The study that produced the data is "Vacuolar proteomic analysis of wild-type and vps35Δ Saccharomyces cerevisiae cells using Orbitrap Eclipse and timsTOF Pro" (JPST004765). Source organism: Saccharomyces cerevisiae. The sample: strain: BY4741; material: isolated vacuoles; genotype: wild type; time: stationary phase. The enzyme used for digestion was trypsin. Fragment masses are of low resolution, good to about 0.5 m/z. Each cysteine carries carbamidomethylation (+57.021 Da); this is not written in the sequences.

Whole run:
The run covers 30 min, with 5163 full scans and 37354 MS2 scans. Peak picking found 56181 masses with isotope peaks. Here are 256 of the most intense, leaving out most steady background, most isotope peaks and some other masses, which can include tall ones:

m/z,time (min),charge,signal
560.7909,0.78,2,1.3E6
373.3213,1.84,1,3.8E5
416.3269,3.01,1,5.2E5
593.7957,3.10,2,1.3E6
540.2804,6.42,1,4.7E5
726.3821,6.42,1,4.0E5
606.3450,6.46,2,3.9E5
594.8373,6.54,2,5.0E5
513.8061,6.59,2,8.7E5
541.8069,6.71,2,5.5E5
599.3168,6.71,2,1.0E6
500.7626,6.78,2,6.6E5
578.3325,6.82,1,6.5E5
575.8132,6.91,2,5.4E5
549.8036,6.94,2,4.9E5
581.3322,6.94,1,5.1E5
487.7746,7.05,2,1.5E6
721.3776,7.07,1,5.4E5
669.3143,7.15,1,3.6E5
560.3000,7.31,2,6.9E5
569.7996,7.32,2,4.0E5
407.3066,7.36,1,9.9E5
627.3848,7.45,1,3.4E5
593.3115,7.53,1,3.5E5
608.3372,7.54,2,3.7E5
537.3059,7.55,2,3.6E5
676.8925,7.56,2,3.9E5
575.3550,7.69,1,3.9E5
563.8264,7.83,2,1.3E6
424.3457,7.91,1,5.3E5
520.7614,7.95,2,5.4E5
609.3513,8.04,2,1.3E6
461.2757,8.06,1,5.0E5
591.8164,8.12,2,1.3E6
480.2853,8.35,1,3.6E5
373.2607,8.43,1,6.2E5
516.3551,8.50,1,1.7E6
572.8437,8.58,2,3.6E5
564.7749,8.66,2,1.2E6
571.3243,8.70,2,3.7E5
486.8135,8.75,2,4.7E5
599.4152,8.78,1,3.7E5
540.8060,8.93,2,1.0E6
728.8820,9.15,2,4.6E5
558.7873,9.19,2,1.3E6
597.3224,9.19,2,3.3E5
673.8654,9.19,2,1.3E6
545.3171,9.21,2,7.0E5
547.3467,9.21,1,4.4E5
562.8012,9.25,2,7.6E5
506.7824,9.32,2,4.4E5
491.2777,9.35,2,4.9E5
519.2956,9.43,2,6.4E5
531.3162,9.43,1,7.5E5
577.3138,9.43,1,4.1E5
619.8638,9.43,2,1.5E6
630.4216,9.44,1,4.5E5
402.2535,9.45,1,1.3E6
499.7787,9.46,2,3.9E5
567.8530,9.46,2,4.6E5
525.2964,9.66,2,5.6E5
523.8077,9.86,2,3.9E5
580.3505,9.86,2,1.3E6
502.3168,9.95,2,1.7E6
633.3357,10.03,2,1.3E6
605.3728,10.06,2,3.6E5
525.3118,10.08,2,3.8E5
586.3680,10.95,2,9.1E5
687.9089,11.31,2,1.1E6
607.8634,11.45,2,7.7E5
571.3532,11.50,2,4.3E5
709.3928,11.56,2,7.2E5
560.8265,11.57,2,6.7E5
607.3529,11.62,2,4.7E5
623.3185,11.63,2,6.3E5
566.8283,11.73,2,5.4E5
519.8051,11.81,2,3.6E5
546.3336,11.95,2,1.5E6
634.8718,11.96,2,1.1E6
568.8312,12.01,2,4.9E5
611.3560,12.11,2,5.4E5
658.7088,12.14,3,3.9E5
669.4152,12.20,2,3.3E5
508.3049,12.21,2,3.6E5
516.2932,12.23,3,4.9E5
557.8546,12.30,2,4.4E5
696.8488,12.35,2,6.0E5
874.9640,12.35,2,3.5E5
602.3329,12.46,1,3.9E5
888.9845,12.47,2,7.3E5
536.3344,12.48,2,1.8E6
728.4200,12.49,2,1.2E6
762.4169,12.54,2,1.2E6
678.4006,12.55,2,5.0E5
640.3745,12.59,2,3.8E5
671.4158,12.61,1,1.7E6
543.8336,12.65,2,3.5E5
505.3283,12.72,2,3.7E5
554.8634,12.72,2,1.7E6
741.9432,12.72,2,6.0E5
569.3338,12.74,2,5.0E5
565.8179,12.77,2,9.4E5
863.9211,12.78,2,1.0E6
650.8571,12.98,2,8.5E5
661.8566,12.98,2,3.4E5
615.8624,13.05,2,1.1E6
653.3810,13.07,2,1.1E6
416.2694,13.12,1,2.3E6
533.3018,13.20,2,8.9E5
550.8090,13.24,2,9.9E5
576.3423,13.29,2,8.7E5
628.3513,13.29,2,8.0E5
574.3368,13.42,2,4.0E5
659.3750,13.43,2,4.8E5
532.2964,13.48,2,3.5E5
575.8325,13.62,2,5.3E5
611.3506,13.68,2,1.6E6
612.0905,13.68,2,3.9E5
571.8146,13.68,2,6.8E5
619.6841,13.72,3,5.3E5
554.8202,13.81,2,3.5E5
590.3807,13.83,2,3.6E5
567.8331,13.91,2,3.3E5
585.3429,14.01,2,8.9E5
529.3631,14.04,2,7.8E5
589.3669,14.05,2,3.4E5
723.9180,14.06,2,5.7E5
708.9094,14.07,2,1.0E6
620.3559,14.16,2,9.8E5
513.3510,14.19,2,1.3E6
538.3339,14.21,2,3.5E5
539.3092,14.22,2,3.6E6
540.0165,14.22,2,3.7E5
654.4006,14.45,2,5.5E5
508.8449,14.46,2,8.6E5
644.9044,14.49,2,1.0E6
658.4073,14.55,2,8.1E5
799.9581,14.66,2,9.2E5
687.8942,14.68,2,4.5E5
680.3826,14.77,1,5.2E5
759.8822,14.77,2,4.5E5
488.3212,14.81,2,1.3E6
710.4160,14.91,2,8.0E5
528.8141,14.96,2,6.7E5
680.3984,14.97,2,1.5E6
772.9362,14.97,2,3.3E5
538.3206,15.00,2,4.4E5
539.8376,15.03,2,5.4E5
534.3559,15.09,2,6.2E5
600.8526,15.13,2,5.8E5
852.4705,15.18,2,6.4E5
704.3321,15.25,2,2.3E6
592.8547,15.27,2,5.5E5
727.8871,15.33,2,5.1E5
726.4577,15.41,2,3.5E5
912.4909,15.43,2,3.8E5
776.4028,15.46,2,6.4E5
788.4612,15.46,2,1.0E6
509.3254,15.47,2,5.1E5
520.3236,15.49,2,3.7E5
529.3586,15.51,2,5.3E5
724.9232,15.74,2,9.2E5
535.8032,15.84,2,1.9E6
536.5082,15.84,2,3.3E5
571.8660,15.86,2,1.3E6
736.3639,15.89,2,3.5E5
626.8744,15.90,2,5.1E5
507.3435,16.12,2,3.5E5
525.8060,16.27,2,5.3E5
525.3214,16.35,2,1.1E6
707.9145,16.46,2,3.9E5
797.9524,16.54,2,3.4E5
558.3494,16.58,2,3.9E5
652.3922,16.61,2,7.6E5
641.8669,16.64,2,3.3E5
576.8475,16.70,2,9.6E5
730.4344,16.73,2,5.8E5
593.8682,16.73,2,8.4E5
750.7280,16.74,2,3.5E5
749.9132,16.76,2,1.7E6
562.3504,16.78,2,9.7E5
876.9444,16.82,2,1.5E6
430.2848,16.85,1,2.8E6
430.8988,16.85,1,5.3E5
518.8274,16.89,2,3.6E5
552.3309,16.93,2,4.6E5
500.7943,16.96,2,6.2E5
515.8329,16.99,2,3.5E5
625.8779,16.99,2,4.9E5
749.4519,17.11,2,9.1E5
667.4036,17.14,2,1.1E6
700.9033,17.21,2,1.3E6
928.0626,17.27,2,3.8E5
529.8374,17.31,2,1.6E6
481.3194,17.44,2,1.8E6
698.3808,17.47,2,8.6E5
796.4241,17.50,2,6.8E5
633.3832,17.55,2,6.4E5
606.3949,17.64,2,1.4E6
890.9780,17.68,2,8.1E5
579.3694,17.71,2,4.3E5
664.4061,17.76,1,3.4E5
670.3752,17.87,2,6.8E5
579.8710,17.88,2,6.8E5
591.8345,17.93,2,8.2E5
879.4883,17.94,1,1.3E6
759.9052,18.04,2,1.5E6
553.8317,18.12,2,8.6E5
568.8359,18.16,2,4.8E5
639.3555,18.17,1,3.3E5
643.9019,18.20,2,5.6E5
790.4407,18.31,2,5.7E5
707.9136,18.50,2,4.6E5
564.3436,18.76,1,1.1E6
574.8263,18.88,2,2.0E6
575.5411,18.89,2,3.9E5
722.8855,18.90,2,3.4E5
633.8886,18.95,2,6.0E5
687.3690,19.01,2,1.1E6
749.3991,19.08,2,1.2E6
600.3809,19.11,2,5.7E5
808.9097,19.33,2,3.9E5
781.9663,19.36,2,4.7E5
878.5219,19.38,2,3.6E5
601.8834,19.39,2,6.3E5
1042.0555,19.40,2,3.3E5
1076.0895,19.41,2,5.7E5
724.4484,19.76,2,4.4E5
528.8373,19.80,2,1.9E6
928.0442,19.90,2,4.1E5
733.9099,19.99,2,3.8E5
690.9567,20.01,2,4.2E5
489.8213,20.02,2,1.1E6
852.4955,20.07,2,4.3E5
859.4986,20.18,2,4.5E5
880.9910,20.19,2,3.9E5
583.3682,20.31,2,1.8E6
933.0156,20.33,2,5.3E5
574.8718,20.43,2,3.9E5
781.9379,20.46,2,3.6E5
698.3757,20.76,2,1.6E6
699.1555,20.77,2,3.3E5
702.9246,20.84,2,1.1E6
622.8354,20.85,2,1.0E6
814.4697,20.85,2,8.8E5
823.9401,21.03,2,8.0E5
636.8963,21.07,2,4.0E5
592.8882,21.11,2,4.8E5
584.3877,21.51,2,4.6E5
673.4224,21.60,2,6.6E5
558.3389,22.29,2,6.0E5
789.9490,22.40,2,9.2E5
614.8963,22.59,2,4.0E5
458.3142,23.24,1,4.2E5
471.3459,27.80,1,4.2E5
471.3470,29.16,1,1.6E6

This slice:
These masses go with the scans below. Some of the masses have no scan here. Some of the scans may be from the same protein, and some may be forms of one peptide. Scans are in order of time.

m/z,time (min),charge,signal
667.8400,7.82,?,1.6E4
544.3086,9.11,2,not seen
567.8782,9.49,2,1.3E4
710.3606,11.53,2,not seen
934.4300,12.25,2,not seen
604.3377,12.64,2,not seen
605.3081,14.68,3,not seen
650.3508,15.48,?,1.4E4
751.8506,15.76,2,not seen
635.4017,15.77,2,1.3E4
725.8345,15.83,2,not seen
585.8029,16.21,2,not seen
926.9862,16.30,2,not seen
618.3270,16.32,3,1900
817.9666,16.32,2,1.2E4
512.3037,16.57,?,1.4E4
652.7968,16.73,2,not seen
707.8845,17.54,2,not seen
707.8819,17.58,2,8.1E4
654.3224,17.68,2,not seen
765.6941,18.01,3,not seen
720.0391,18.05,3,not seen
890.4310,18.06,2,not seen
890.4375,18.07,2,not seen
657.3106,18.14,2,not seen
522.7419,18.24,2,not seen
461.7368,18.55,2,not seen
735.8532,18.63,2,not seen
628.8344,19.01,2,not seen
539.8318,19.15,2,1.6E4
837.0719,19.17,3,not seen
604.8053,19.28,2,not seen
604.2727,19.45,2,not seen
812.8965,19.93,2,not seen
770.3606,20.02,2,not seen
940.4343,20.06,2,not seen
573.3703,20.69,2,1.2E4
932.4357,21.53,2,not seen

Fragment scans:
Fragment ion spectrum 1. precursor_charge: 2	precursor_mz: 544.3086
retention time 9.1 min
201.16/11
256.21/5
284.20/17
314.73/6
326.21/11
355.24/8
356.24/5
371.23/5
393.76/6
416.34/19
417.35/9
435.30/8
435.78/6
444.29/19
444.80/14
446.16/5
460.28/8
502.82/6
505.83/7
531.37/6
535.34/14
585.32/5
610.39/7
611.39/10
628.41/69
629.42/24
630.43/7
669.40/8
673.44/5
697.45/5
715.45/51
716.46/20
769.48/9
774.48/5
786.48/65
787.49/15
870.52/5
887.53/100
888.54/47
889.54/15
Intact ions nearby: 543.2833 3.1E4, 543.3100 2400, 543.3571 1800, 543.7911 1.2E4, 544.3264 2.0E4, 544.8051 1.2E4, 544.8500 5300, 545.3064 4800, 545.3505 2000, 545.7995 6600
Call: SITASPDLKR
How sure: near certain
Alternatives: none found
Source protein: Dipeptidyl aminopeptidase B (DAP2, P18962)
Fragment assignments: 201.16 b2; 284.20 b3-18; 314.73 y5^2; 355.24 b4-18; 393.76 y7^2; 416.34 y3; 435.30 y8-18^2; 444.29 y8^2; 460.28 b5; 531.37 y4; 535.34 p-18^2; 610.39 y5-18; 611.39 y5-17; 628.41 y5; 629.42 y5 isotope; 697.45 y6-18; 715.45 y6; 716.46 y6 isotope; 769.48 y7-17; 786.48 y7; 787.49 y7 isotope; 870.52 y8-17; 887.53 y8; 888.54 y8 isotope

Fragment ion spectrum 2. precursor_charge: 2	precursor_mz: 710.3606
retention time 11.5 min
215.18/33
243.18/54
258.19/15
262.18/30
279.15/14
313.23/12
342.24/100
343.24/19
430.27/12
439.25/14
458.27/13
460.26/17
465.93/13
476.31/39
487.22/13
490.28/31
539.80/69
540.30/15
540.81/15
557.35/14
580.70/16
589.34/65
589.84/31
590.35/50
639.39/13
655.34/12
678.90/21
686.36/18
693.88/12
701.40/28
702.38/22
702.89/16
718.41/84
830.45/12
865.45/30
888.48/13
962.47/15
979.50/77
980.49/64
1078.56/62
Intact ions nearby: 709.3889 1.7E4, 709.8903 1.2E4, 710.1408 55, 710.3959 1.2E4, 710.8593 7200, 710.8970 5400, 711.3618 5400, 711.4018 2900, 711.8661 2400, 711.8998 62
Call: LEVVNM[Oxidation]QNTIDK
How sure: near certain
Alternatives: none found
Source protein: Peroxisomal membrane protein PEX14 (PEX14, P53112)
Fragment assignments: 215.18 a2; 243.18 b2; 262.18 y2; 342.24 b3; 458.27 y4-18; 476.31 y4; 490.28 y8^2; 539.80 y9^2; 589.34 y10^2; 718.41 y6; 830.45 b7; 865.45 y7; 962.47 y8-17; 979.50 y8; 1078.56 y9

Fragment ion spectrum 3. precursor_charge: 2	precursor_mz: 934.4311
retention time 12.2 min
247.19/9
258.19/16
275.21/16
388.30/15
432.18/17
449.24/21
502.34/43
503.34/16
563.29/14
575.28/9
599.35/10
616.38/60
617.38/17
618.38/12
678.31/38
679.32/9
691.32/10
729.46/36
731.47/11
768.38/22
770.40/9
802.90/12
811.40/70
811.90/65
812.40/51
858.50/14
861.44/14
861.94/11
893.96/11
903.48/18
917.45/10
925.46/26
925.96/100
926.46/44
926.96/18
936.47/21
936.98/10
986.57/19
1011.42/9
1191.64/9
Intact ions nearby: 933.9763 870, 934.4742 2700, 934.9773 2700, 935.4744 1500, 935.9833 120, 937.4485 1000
Call: FVSDNDGM[Oxidation]QELNNIQK
How sure: near certain
Alternatives: none found
Source protein: Peroxisomal membrane protein PEX14 (PEX14, P53112)
Fragment assignments: 247.19 b2; 258.19 y2-17; 275.21 y2; 388.30 y3; 432.18 b4-17; 449.24 b4; 502.34 y4; 503.34 y4 isotope; 563.29 b5; 599.35 y5-17; 616.38 y5; 617.38 y5 isotope; 678.31 b6; 679.32 b6 isotope; 729.46 y6; 811.40 y14^2; 858.50 y7; 925.46 p-18^2; 986.57 y8

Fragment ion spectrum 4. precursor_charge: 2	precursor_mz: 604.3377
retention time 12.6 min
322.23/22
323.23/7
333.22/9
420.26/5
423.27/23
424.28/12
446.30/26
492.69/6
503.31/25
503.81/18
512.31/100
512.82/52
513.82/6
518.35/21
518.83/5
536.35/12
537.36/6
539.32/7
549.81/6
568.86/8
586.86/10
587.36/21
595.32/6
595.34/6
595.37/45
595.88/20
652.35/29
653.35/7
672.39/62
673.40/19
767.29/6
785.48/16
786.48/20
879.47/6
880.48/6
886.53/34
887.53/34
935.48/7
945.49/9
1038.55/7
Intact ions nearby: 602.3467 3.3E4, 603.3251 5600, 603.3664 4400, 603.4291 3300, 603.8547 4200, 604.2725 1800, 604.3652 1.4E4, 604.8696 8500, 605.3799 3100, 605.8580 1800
Call: AIHTIPEIGEK
How sure: near certain
Alternatives: none found
Source protein: Ribonucleoside-diphosphate reductase small chain 1 (RNR2, P09938)
Fragment assignments: 322.23 b3; 333.22 y3; 423.27 b4; 446.30 y4; 503.31 y9-18^2; 512.31 y9^2; 518.35 b5-18; 536.35 b5; 568.86 y10^2; 595.37 p-18^2; 672.39 y6; 673.40 y6 isotope; 785.48 y7; 886.53 y8

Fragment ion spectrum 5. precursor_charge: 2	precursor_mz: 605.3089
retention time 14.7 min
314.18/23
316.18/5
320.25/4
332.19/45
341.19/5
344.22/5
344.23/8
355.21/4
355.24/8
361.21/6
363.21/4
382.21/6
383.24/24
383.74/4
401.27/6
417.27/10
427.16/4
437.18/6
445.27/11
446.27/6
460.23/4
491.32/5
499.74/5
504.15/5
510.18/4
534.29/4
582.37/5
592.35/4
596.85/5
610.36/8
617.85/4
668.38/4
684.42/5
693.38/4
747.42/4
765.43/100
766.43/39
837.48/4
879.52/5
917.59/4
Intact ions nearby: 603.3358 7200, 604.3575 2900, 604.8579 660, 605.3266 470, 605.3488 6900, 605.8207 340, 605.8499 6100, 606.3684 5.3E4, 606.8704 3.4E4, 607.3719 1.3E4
Call: TTELPDGIQVH
How sure: near certain
Alternatives: none found
Source protein: Pentafunctional AROM polypeptide (ARO1, P08566)
Fragment assignments: 314.18 b3-18; 332.19 b3; 383.24 y3; 417.27 a4; 427.16 b4-18; 445.27 b4; 668.38 y6; 747.42 y7-18; 765.43 y7; 766.43 y7 isotope

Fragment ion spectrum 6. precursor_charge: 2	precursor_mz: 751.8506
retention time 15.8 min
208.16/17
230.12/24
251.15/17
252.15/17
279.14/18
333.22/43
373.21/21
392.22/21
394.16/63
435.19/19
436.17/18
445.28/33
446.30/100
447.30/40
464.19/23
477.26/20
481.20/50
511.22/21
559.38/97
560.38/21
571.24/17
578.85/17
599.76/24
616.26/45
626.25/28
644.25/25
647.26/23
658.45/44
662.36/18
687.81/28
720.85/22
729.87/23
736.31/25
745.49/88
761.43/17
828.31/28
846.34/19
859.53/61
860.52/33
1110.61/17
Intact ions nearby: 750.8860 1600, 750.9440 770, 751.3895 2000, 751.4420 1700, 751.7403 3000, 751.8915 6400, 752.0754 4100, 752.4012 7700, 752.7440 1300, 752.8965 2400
Call: YDDSYNSVLLEGK
How sure: near certain
Alternatives: none found
Source protein: Dipeptidyl aminopeptidase B (DAP2, P18962)
Fragment assignments: 251.15 a2; 279.14 b2; 333.22 y3; 373.21 y7^2; 394.16 b3; 446.30 y4; 447.30 y4 isotope; 464.19 b4-17; 481.20 b4; 559.38 y5; 560.38 y5 isotope; 616.26 a5; 626.25 b5-18; 644.25 b5; 658.45 y6; 745.49 y7; 828.31 b7-17; 859.53 y8; 860.52 y8 isotope

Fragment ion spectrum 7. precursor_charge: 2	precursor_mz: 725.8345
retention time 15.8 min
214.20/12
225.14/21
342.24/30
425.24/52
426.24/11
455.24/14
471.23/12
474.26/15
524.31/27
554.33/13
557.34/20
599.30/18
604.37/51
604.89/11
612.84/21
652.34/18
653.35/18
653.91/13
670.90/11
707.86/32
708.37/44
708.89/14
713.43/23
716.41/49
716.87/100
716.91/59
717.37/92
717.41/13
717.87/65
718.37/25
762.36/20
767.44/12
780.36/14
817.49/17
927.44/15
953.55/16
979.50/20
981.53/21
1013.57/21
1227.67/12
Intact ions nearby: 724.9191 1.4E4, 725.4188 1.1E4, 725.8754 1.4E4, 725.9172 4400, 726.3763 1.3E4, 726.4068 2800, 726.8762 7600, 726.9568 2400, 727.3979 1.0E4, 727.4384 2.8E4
Call: HSTFGSYFVYDK
How sure: very likely
Alternatives: none found
Source protein: Dipeptidyl aminopeptidase B (DAP2, P18962)
Fragment assignments: 225.14 b2; 425.24 y3; 426.24 y3 isotope; 455.24 b4-18; 524.31 y4; 599.30 b6-18; 716.87 p-18^2; 762.36 b7-18; 780.36 b7; 817.49 y6-17; 927.44 b8

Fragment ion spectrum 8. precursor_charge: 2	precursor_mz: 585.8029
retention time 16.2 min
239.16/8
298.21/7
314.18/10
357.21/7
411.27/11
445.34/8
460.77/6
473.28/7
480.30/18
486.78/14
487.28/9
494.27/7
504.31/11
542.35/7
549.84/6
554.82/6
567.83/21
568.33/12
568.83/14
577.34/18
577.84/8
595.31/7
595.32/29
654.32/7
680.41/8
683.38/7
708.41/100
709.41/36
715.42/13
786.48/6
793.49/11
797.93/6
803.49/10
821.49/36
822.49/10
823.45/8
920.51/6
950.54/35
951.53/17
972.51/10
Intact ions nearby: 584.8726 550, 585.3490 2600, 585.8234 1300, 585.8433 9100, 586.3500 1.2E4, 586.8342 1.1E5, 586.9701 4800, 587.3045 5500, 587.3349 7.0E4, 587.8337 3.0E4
Call: THLQDLIETT
How sure: near certain
Alternatives: none found
Source protein: Cell division control protein 10 (CDC10, P25342)
Fragment assignments: 239.16 b2; 298.21 b5^2; 411.27 b7^2; 445.34 y4-18; 480.30 b4; 595.32 b5; 680.41 a6; 708.41 b6; 709.41 b6 isotope; 793.49 a7; 803.49 b7-18; 821.49 b7; 822.49 b7 isotope; 950.54 b8; 951.53 b8 isotope

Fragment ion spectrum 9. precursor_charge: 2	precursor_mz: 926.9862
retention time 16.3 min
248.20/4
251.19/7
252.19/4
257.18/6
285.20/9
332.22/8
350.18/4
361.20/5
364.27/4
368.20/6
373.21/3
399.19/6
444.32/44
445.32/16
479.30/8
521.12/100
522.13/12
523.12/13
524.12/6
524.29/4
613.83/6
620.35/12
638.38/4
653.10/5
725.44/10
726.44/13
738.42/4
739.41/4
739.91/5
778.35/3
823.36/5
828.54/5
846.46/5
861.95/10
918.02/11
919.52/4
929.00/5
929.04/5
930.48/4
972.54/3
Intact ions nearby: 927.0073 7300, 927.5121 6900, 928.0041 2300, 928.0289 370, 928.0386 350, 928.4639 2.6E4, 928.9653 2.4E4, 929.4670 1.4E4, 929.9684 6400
Call: HLIDSATGDDISALPVTK
How sure: likely
Alternatives: none found
Source protein: Cell division control protein 10 (CDC10, P25342), if the peptide is right
Fragment assignments: 248.20 y2; 251.19 b2; 364.27 b3; 444.32 y4; 445.32 y4 isotope; 479.30 b4; 521.12 y10-18^2; 620.35 b6-17; 738.42 b7; 828.54 y8; 918.02 p-18^2

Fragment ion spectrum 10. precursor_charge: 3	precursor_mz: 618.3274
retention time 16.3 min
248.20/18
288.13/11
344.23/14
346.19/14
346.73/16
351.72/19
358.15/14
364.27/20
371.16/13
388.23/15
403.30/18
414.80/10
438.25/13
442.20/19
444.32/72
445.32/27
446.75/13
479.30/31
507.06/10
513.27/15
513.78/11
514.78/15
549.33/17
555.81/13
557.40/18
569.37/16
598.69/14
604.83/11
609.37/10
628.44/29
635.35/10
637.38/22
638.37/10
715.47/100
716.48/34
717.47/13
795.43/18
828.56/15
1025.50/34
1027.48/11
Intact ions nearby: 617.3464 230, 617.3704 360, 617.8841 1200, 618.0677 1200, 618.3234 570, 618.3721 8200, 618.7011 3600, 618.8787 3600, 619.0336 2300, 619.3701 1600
Call: HLIDSATGDDISALPVTK
How sure: near certain
Alternatives: none found
Source protein: Cell division control protein 10 (CDC10, P25342)
Fragment assignments: 248.20 y2; 346.19 b3-18; 364.27 b3; 414.80 y8^2; 444.32 y4; 445.32 y4 isotope; 446.75 b9-18^2; 479.30 b4; 513.27 b10^2; 549.33 y11-18^2 or b5-17; 557.40 y5; 628.44 y6; 637.38 b6; 638.37 b6 isotope; 715.47 y7; 716.48 y7 isotope; 795.43 b8; 828.56 y8; 1025.50 b10

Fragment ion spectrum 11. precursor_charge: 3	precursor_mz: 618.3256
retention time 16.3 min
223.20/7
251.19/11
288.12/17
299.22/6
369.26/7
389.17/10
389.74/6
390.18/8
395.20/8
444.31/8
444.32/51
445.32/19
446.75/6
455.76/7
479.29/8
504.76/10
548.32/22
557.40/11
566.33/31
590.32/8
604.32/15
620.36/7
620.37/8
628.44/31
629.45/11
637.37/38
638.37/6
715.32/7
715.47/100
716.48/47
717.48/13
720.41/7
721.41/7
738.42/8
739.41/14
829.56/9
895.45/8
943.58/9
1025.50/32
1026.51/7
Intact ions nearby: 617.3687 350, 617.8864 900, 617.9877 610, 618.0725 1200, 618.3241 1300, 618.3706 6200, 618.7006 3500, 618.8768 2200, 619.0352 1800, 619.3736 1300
Same precursor as scan 10 and at about the same time. The peaks in common include scan 10's b4, b6, b10, y4, y5, y6 and y7.
Call: HLIDSATGDDISALPVTK
How sure: near certain
Alternatives: none found
Source protein: Cell division control protein 10 (CDC10, P25342)
Fragment assignments: 223.20 a2; 251.19 b2; 444.32 y4; 445.32 y4 isotope; 446.75 b9-18^2; 455.76 b9^2; 479.29 b4; 548.32 b5-18; 557.40 y5; 566.33 b5; 604.32 b12-18^2; 628.44 y6; 629.45 y6 isotope; 637.37 b6; 638.37 b6 isotope; 715.47 y7; 716.48 y7 isotope; 720.41 b7-18; 738.42 b7; 943.58 y9; 1025.50 b10; 1026.51 b10 isotope

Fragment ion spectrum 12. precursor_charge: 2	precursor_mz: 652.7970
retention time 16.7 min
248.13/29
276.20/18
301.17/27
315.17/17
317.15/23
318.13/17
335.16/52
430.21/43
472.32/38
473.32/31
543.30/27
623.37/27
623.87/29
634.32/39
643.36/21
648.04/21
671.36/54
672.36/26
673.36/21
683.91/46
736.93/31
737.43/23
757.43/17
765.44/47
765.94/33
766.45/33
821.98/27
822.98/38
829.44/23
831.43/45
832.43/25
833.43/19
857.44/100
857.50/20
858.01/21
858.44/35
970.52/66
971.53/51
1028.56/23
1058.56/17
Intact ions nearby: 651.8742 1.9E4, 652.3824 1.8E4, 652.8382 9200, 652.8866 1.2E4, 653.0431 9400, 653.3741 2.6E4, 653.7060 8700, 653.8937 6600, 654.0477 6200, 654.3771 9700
Call: YHELQWISDN
How sure: near certain
Alternatives: none found
Source protein: Dipeptidyl aminopeptidase B (DAP2, P18962)
Fragment assignments: 248.13 y2; 301.17 b2; 317.15 y3-18; 335.16 y3; 430.21 b3; 543.30 b4; 634.32 y5; 643.36 a5; 671.36 b5; 672.36 b5 isotope; 829.44 a6; 857.44 b6; 970.52 b7; 971.53 b7 isotope

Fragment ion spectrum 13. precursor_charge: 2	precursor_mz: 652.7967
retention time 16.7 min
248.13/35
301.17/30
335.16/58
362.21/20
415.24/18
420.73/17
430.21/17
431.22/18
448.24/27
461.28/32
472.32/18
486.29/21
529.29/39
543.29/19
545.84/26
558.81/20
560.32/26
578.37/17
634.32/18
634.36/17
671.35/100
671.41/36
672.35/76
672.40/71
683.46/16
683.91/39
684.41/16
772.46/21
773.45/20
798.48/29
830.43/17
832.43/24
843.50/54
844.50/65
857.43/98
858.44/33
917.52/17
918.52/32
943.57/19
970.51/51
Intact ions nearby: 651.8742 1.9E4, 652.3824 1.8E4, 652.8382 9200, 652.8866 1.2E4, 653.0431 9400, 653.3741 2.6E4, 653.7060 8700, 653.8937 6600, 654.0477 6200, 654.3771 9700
Same precursor as scan 12 and at about the same time. The peaks in common include scan 12's b3, b4, b5, b6, b7, y2, y3 and y5.
Call: YHELQWISDN
How sure: near certain
Alternatives: none found
Source protein: Dipeptidyl aminopeptidase B (DAP2, P18962)
Fragment assignments: 248.13 y2; 301.17 b2; 335.16 y3; 430.21 b3; 431.22 y4-17; 448.24 y4; 529.29 b8^2; 543.29 b4; 634.32 y5; 671.35 b5; 857.43 b6; 858.44 b6 isotope; 970.51 b7

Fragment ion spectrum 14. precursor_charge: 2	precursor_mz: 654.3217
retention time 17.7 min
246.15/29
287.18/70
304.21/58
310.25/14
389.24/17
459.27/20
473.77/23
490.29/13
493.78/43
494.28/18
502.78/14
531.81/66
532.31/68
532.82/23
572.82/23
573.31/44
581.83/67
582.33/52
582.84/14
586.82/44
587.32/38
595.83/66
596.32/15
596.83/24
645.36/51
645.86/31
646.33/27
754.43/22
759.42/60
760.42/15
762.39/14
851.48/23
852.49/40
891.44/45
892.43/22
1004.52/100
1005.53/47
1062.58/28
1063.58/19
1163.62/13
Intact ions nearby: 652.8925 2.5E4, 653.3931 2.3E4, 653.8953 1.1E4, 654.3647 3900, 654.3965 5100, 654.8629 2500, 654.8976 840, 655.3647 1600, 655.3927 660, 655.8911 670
Call: SGTPNPHAELWV
How sure: near certain
Alternatives: none found
Source protein: Dipeptidyl aminopeptidase B (DAP2, P18962)
Fragment assignments: 246.15 b3; 304.21 y2; 502.78 b10^2; 531.81 y9^2; 582.33 y10^2; 595.83 b11^2; 645.36 p-18^2; 754.43 y6; 762.39 b8; 851.48 y7; 891.44 b9; 892.43 b9 isotope; 1004.52 b10; 1005.53 b10 isotope; 1062.58 y9; 1063.58 y9 isotope; 1163.62 y10

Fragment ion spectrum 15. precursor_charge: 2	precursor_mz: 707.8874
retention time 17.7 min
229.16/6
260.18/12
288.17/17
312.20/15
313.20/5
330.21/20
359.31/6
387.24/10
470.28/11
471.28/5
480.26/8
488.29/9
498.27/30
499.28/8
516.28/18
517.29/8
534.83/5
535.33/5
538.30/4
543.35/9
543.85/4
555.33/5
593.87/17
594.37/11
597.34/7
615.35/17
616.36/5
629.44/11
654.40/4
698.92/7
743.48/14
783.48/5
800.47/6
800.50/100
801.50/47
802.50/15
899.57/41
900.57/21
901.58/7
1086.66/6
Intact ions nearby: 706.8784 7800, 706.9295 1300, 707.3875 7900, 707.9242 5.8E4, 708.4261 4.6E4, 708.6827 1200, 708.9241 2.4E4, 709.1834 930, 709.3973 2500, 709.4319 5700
Call: EVTWVGNGNVLVK
How sure: near certain
Alternatives: none found
Source protein: Dipeptidyl aminopeptidase B (DAP2, P18962)
Fragment assignments: 312.20 b3-18; 330.21 b3; 359.31 y3; 488.29 a4; 498.27 b4-18; 499.28 b4-18 isotope; 516.28 b4; 517.29 b4 isotope; 543.35 y10^2; 555.33 y5-17; 593.87 y11^2; 597.34 b5-18; 615.35 b5; 616.36 b5 isotope; 629.44 y6; 654.40 b6-18; 698.92 p-18^2; 743.48 y7; 783.48 y8-17; 800.50 y8; 801.50 y8 isotope; 899.57 y9; 900.57 y9 isotope

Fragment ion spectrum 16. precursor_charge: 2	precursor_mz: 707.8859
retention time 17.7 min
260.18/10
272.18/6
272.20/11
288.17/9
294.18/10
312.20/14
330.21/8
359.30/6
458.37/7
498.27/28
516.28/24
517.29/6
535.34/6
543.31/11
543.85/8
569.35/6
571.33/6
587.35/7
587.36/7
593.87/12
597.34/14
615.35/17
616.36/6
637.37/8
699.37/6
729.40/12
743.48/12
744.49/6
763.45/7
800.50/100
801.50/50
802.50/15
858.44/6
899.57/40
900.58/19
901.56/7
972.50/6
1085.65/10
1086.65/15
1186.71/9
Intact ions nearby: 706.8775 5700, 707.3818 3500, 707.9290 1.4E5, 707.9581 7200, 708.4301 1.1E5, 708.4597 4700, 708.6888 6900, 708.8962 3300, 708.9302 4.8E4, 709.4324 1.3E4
The same precursor as scan 15 and at about the same time. The peaks in common include scan 15's b4, b5, y3, y7, y8, y9, y10^2 and y11^2.
Call: EVTWVGNGNVLVK
How sure: near certain
Alternatives: none found
Source protein: Dipeptidyl aminopeptidase B (DAP2, P18962)
Fragment assignments: 312.20 b3-18; 330.21 b3; 359.30 y3; 458.37 y4; 498.27 b4-18; 516.28 b4; 517.29 b4 isotope; 543.31 y10^2; 587.36 a5; 593.87 y11^2; 597.34 b5-18; 615.35 b5; 616.36 b5 isotope; 743.48 y7; 744.49 y7 isotope; 800.50 y8; 801.50 y8 isotope; 899.57 y9; 900.58 y9 isotope; 1085.65 y10; 1186.71 y11

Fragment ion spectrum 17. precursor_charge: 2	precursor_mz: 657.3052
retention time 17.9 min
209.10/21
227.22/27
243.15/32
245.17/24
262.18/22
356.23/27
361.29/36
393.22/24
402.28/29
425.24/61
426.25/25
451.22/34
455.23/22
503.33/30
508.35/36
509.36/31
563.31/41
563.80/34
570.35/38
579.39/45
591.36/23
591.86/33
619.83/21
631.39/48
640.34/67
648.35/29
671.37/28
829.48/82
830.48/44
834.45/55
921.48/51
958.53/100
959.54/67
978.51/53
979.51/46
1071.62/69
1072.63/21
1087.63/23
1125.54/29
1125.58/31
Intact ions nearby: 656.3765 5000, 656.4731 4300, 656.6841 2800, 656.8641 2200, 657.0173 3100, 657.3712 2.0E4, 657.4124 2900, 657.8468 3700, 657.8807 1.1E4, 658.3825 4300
Call: STFGSYFVYDK
How sure: near certain
Alternatives: none found
Source protein: Dipeptidyl aminopeptidase B (DAP2, P18962)
Fragment assignments: 245.17 y2-17; 262.18 y2; 393.22 b4; 425.24 y3; 563.31 y9^2; 648.35 p-18^2; 671.37 y5; 834.45 y6; 921.48 y7; 978.51 y8; 1125.58 y9

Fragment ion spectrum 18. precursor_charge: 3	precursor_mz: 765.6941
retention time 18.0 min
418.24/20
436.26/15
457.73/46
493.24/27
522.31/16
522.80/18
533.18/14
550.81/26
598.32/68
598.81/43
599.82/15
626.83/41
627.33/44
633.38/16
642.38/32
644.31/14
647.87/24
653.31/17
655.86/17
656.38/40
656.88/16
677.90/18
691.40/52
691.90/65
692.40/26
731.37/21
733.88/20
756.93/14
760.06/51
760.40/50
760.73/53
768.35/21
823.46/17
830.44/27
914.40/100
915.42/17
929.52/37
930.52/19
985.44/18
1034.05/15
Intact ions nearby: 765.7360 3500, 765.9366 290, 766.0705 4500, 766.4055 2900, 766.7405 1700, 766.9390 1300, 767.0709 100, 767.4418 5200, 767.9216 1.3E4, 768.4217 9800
Call: TEGKWEVVNGPLAFDSM[Oxidation]ENR
How sure: very likely
Alternatives: none found
Source protein: Dipeptidyl aminopeptidase B (DAP2, P18962)
Fragment assignments: 418.24 y3; 457.73 y7^2; 493.24 y8^2; 522.31 b9^2; 550.81 b10^2; 598.32 y10^2; 626.83 y11^2; 655.86 b12^2; 691.40 b13^2; 731.37 b6; 760.06 p-18^3; 830.44 b7; 914.40 y7; 915.42 y7 isotope; 929.52 b8; 930.52 b8 isotope; 985.44 y8

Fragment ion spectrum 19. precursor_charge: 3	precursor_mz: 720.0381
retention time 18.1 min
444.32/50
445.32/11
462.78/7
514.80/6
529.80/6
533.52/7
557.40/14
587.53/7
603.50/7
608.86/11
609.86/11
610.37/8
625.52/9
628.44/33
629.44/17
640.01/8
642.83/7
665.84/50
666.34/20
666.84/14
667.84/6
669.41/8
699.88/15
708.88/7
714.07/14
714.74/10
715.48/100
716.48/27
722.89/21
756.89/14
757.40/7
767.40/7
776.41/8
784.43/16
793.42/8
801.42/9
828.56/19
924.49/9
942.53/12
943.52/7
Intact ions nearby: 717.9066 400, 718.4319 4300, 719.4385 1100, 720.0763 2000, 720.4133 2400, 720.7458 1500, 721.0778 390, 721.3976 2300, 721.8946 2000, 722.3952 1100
Against scan 10, this peptide measures about 305.13 Da heavier. Recurring here: that scan's y4, y5, y6, y7 and y8. Shifted by that mass, divided by the ion's charge: that scan's b3 to 669.41 (b6 here), b4 to 784.43 (b7 here), b6 to 942.53 (b9 here), b10^2 to 665.84 (b13^2 here).
Call: FASHLIDSATGDDISALPVTK
How sure: near certain
Alternatives: none found
Source protein: Cell division control protein 10 (CDC10, P25342)
Fragment assignments: 444.32 y4; 445.32 y4 isotope; 529.80 y10^2; 557.40 y5; 628.44 y6; 629.44 y6 isotope; 665.84 b13^2; 669.41 b6; 715.48 y7; 716.48 y7 isotope; 756.89 b15-18^2; 784.43 b7; 801.42 b16^2; 828.56 y8; 924.49 b9-18; 942.53 b9

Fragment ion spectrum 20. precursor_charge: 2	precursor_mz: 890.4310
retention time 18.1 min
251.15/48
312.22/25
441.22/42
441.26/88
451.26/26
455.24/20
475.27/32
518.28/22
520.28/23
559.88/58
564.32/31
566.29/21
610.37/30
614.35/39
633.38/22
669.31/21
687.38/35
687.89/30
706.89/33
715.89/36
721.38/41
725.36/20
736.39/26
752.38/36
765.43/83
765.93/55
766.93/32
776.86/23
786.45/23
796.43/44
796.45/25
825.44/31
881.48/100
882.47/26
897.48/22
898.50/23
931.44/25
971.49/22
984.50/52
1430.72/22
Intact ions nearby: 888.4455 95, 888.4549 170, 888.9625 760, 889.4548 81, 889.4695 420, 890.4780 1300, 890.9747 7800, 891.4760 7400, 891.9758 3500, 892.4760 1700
Call: SYVGFDTITNQIEHR
How sure: near certain
Alternatives: none found
Source protein: Cell division control protein 10 (CDC10, P25342)
Fragment assignments: 251.15 b2; 312.22 y2; 441.26 y3; 669.31 b6; 687.38 y11^2; 715.89 y12^2; 752.38 b7-18; 765.43 y13^2; 796.43 y6; 881.48 p-18^2; 897.48 y7; 984.50 b9; 1430.72 y12

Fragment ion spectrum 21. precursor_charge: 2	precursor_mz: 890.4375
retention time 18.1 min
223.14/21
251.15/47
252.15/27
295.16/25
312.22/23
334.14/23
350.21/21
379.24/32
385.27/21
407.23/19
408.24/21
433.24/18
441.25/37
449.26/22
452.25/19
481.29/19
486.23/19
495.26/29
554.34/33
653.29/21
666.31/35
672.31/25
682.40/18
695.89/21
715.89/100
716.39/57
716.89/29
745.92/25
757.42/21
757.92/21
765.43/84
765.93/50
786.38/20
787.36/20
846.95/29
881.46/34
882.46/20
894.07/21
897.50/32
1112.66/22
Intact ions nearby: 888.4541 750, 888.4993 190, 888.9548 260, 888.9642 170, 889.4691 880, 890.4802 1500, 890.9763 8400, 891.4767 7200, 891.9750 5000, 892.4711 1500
Same precursor as scan 20 and at about the same time. Recurring here: scan 20's b2, y2, y3, y7, y12^2 and y13^2.
Call: SYVGFDTITNQIEHR
How sure: near certain
Alternatives: none found
Source protein: Cell division control protein 10 (CDC10, P25342)
Fragment assignments: 223.14 a2; 251.15 b2; 295.16 y2-17; 312.22 y2; 350.21 b3; 379.24 a4; 407.23 b4; 441.25 y3; 449.26 y7^2; 554.34 y4 or b5; 682.40 y5; 715.89 y12^2; 765.43 y13^2; 846.95 y14^2; 881.46 p-18^2; 897.50 y7

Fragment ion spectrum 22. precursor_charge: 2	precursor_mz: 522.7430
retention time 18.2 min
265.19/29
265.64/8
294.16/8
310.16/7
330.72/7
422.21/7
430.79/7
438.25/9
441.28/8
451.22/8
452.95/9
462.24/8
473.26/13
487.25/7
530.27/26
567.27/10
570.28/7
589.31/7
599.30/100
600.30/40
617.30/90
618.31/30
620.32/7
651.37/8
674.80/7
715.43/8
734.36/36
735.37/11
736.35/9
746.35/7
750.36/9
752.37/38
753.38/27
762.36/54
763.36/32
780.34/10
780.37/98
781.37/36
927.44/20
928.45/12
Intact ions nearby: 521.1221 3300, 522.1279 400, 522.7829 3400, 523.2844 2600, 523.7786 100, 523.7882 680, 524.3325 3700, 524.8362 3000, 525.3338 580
Call: HSTFGSYFV
How sure: near certain
Alternatives: none found
Source protein: Dipeptidyl aminopeptidase B (DAP2, P18962)
Fragment assignments: 265.19 y2; 265.64 b5^2; 473.26 b4; 530.27 b5; 589.31 a6; 599.30 b6-18; 600.30 b6-18 isotope; 617.30 b6; 618.31 b6 isotope; 762.36 b7-18; 763.36 b7-18 isotope; 780.37 b7; 781.37 b7 isotope; 927.44 b8; 928.45 b8 isotope

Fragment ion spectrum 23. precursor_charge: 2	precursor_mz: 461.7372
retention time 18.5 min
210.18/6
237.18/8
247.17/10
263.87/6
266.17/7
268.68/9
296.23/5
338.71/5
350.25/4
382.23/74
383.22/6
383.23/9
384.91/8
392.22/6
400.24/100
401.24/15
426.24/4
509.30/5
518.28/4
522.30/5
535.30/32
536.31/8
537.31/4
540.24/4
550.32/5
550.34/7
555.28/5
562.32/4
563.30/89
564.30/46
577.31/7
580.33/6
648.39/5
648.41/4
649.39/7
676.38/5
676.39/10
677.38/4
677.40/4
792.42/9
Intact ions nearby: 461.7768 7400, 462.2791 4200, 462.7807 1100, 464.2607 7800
Call: HVYYIDL
How sure: very likely
Alternatives: none found
Source protein: Dipeptidyl aminopeptidase B (DAP2, P18962)
Fragment assignments: 237.18 b2; 247.17 y2; 382.23 b3-18; 400.24 b3; 401.24 b3 isotope; 535.30 a4; 563.30 b4; 648.39 a5; 676.39 b5; 677.38 b5 isotope

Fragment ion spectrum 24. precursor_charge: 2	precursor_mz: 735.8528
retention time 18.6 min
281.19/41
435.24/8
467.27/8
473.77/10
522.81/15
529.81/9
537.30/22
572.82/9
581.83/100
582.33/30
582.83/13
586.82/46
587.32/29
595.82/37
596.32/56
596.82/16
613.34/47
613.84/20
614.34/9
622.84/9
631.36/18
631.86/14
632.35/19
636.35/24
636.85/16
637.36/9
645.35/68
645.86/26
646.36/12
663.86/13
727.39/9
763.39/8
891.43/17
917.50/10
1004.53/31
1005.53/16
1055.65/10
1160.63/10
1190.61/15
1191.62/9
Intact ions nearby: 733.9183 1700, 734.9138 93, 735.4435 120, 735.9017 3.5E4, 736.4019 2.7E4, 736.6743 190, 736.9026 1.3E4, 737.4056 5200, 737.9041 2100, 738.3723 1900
Against scan 14, the neutral mass is about 163.06 Da heavier. Shared peaks include that scan's b9, b10 and b11^2. Shifted by that mass, divided by the ion's charge: scan 14's y2 to 467.27 (y3 here), y6 to 917.50 (y7 here), y9^2 to 613.34 (y10^2 here), y10^2 to 663.86 (y11^2 here).
Call: SGTPNPHAELWVY
How sure: near certain
Alternatives: none found
Source protein: Dipeptidyl aminopeptidase B (DAP2, P18962)
Fragment assignments: 281.19 y2; 467.27 y3; 537.30 b6-17; 595.82 b11^2; 613.34 y10^2; 645.35 b12^2; 663.86 y11^2; 891.43 b9; 917.50 y7; 1004.53 b10; 1005.53 b10 isotope; 1190.61 b11; 1191.62 b11 isotope

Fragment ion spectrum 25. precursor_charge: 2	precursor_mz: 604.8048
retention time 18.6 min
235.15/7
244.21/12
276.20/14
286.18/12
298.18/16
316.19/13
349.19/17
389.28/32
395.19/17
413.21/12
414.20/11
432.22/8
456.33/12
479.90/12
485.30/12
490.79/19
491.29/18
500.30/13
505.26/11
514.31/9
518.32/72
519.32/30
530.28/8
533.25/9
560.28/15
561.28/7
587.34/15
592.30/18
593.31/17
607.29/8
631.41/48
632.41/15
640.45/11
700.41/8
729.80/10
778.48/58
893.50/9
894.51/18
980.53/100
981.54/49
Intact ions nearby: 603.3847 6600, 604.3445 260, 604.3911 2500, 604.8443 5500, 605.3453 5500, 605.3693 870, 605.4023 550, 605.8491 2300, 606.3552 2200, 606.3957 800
Call: EVSDFLELEK
How sure: near certain
Alternatives: none found
Source protein: ADP-ribosylation factor 3 (ARF3, P40994)
Fragment assignments: 276.20 y2; 298.18 b3-18; 316.19 b3; 389.28 y3; 413.21 b4-18; 490.79 y8^2; 500.30 y4-18; 518.32 y4; 519.32 y4 isotope; 560.28 b5-18; 631.41 y5; 632.41 y5 isotope; 778.48 y6; 893.50 y7; 980.53 y8; 981.54 y8 isotope

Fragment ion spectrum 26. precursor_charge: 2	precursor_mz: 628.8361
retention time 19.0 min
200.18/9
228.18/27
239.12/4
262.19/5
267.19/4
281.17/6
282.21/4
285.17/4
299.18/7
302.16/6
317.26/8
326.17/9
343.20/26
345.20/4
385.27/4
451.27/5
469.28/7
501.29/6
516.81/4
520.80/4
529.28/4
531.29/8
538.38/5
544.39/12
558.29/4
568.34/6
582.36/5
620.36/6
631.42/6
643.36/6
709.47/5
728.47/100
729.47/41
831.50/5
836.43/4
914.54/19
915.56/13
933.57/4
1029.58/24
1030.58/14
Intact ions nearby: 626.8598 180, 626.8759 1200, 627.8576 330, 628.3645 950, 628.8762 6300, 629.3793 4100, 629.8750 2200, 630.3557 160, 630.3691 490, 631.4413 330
Call: NIDWPSNIGIK
How sure: near certain
Alternatives: none found
Source protein: Peroxisomal membrane protein PEX17 (PEX17, P40155)
Fragment assignments: 200.18 a2; 228.18 b2; 299.18 y3-18; 317.26 y3; 326.17 b3-17; 343.20 b3; 501.29 a4; 529.28 b4; 544.39 y5; 631.42 y6; 728.47 y7; 729.47 y7 isotope; 914.54 y8; 915.56 y8 isotope; 1029.58 y9; 1030.58 y9 isotope

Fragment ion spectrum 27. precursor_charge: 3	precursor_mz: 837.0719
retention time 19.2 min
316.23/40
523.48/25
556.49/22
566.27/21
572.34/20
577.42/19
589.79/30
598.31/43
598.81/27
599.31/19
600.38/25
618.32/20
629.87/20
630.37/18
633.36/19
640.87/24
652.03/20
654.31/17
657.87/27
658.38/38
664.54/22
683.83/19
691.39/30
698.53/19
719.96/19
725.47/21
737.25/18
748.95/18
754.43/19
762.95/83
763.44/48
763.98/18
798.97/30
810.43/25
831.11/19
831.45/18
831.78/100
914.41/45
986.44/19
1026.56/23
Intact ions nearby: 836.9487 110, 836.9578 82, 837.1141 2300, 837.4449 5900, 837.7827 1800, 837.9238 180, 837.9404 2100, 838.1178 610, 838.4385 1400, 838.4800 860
Against scan 18, this peptide measures about 214.13 Da heavier. Shared peaks include that scan's y7 and y10^2. Moved by the same mass, divided by the ion's charge: scan 18's b10^2 to 657.87 (b12^2 here), b12^2 to 762.95 (b14^2 here).
Call: TLTEGKWEVVNGPLAFDSM[Oxidation]ENR
How sure: very likely
Alternatives: none found
Source protein: Dipeptidyl aminopeptidase B (DAP2, P18962)
Fragment assignments: 316.23 b3; 572.34 b10^2; 598.31 y10^2; 630.37 b6; 652.03 y5; 657.87 b12^2; 683.83 y12^2; 762.95 b14^2; 831.11 p-18^3; 914.41 y7

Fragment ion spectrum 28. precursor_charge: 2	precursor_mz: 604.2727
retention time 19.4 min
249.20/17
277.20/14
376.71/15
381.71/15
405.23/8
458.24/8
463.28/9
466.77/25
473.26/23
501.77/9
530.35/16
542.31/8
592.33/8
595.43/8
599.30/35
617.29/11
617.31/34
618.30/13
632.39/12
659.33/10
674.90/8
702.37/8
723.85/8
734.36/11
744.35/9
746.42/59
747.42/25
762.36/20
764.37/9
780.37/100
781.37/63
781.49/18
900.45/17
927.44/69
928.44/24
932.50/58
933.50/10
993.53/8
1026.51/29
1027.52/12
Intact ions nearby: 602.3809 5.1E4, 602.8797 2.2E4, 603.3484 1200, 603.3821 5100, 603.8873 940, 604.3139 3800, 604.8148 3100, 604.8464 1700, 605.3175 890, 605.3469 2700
Relative to scan 22, the neutral mass is about 163.06 Da heavier. Shared peaks include that scan's b4, b5, b6, b7 and b8.
Call: HSTFGSYFVY
How sure: near certain
Alternatives: none found
Source protein: Dipeptidyl aminopeptidase B (DAP2, P18962)
Fragment assignments: 473.26 b4; 530.35 b5; 595.43 p-18^2; 599.30 b6-18; 617.31 b6; 618.30 b6 isotope; 762.36 b7-18; 780.37 b7; 781.37 b7 isotope; 927.44 b8; 928.44 b8 isotope; 1026.51 b9; 1027.52 b9 isotope

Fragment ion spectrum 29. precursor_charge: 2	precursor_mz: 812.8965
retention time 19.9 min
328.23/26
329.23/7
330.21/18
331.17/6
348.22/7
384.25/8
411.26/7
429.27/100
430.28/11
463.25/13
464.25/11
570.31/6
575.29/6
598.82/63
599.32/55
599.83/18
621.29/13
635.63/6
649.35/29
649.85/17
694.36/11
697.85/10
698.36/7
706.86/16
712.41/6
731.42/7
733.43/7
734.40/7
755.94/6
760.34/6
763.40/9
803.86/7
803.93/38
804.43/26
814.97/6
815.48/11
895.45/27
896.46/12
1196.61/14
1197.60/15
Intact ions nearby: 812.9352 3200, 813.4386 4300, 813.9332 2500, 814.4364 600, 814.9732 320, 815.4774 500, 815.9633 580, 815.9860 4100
Call: VIDTPGFGDFIDNSK
How sure: near certain
Alternatives: none found
Source protein: Cell division control protein 10 (CDC10, P25342)
Fragment assignments: 328.23 b3; 330.21 y3-18; 348.22 y3; 411.26 b4-18; 429.27 b4; 430.28 b4 isotope; 463.25 y4; 598.82 y11^2; 649.35 y12^2; 697.85 y13-18^2; 706.86 y13^2; 712.41 b7-18; 763.40 y14^2; 803.93 p-18^2; 895.45 y8; 896.46 y8 isotope; 1196.61 y11

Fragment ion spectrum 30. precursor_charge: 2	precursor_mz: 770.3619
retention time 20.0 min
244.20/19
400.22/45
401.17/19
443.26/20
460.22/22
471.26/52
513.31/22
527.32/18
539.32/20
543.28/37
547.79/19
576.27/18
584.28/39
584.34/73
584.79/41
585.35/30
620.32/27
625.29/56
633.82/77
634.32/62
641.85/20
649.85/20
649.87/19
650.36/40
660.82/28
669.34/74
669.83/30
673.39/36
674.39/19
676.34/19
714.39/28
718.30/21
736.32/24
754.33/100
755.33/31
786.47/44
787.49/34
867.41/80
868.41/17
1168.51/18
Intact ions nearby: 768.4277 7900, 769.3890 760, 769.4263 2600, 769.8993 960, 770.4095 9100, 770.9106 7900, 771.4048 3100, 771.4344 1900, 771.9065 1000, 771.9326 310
Call: SSSSFEEIGNEVALA
How sure: toss-up
Alternatives: none found
Source protein: Dipeptidyl aminopeptidase B (DAP2, P18962), if the peptide is right
Fragment assignments: 244.20 b3-18; 625.29 b6; 673.39 y7; 674.39 y7 isotope; 736.32 b7-18; 754.33 b7; 755.33 b7 isotope; 786.47 y8; 867.41 b8; 868.41 b8 isotope

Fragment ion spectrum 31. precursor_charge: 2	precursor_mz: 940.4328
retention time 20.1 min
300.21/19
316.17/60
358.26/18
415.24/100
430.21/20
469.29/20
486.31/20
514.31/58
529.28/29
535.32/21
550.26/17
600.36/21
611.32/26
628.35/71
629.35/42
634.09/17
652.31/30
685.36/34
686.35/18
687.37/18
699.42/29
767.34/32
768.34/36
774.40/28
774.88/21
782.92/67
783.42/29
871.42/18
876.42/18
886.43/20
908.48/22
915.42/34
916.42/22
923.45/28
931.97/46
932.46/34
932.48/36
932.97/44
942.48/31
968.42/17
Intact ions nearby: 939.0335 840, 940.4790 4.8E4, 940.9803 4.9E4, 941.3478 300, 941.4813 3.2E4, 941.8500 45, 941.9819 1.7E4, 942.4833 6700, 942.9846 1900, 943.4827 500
Against scan 18, the neutral mass is about 415.21 Da lighter. Shifted by that mass: that scan's b6 to 316.17 (b2 here), b7 to 415.24 (b3 here), b8 to 514.31 (b4 here).
Call: WEVVNGPLAFDSM[Oxidation]ENR
How sure: very likely
Alternatives: none found
Source protein: Dipeptidyl aminopeptidase B (DAP2, P18962)
Fragment assignments: 316.17 b2; 415.24 b3; 486.31 a4; 514.31 b4; 600.36 a5; 611.32 b5-17; 628.35 b5; 652.31 y5; 685.36 b6; 686.35 b6 isotope; 767.34 y6; 782.92 y14^2; 968.42 y8-17

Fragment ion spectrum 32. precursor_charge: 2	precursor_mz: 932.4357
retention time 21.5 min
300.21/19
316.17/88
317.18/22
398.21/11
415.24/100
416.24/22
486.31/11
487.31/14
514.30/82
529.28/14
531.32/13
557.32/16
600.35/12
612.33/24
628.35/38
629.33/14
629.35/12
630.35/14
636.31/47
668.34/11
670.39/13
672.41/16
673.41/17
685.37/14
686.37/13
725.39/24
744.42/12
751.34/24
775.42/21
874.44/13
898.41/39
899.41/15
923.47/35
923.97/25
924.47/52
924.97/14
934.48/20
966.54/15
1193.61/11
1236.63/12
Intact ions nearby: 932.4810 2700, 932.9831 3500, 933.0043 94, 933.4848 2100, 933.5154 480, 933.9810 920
Against scan 31, the neutral mass is about 15.99 Da lighter. Shared peaks include scan 31's b2, b3, b4, b5 and b6. Shifted by that mass: that scan's y5 to 636.31, y6 to 751.34.
Call: WEVVNGPLAFDSMENR
How sure: near certain
Alternatives: none found
Source protein: Dipeptidyl aminopeptidase B (DAP2, P18962)
Fragment assignments: 316.17 b2; 398.21 b3-17; 415.24 b3; 416.24 b3 isotope; 486.31 a4; 514.30 b4; 531.32 y4-18; 600.35 a5; 628.35 b5; 629.33 b5 isotope; 636.31 y5; 668.34 b6-17; 685.37 b6; 725.39 y13^2; 751.34 y6; 898.41 y7; 899.41 y7 isotope; 923.47 p-18^2; 966.54 b9; 1236.63 y11

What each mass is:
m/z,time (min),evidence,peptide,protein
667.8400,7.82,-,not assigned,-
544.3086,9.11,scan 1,SITASPDLKR,DAP2
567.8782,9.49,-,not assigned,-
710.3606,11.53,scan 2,LEVVNM[Oxidation]QNTIDK,PEX14
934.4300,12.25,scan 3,FVSDNDGM[Oxidation]QELNNIQK,PEX14
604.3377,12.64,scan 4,AIHTIPEIGEK,RNR2
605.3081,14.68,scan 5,TTELPDGIQVH,ARO1
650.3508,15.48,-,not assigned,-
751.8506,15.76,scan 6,YDDSYNSVLLEGK,DAP2
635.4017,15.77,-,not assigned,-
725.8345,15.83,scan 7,HSTFGSYFVYDK,DAP2
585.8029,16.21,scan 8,THLQDLIETT,CDC10
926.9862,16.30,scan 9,HLIDSATGDDISALPVTK (uncertain),"CDC10, if the peptide is right"
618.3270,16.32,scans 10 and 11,HLIDSATGDDISALPVTK,CDC10
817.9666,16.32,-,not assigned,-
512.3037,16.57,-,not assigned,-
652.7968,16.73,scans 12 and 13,YHELQWISDN,DAP2
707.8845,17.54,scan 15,EVTWVGNGNVLVK,DAP2
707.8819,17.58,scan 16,EVTWVGNGNVLVK,DAP2
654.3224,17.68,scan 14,SGTPNPHAELWV,DAP2
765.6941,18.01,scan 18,TEGKWEVVNGPLAFDSM[Oxidation]ENR,DAP2
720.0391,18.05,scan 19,FASHLIDSATGDDISALPVTK,CDC10
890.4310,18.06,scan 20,SYVGFDTITNQIEHR,CDC10
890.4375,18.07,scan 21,SYVGFDTITNQIEHR,CDC10
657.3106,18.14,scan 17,STFGSYFVYDK,DAP2
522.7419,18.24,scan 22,HSTFGSYFV,DAP2
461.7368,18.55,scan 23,HVYYIDL,DAP2
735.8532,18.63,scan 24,SGTPNPHAELWVY,DAP2
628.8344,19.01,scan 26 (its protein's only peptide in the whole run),NIDWPSNIGIK,PEX17 (rests on one peptide)
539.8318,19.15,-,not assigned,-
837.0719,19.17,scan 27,TLTEGKWEVVNGPLAFDSM[Oxidation]ENR,DAP2
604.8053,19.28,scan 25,EVSDFLELEK,ARF3
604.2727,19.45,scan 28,HSTFGSYFVY,DAP2
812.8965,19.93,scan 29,VIDTPGFGDFIDNSK,CDC10
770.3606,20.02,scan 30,SSSSFEEIGNEVALA (uncertain),"DAP2, if the peptide is right"
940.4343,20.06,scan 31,WEVVNGPLAFDSM[Oxidation]ENR,DAP2
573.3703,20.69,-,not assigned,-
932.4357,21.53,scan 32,WEVVNGPLAFDSMENR,DAP2

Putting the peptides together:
- Scans 1, 6, 7, 12, 13, 14, 15, 16, 17, 18, 22, 23, 24, 27, 28, 31 and 32: 14 peptides of Dipeptidyl aminopeptidase B (DAP2, P18962). These scans cover residues 86-95, 119-131, 144-153, 166-177, 297-309, 334-346, 427-448 and 462-468 of its 818 residues. Scan 30 may belong here too.
- Scans 2 and 3: 2 peptides of Peroxisomal membrane protein PEX14 (PEX14, P53112). These scans cover residues 200-227 of its 341 residues.
- Scans 8, 10, 11, 19, 20, 21 and 29: 5 peptides of Cell division control protein 10 (CDC10, P25342). These scans cover residues 11-25, 53-73, 95-109 and 278-287 of its 322 residues. Scan 9 may belong here too.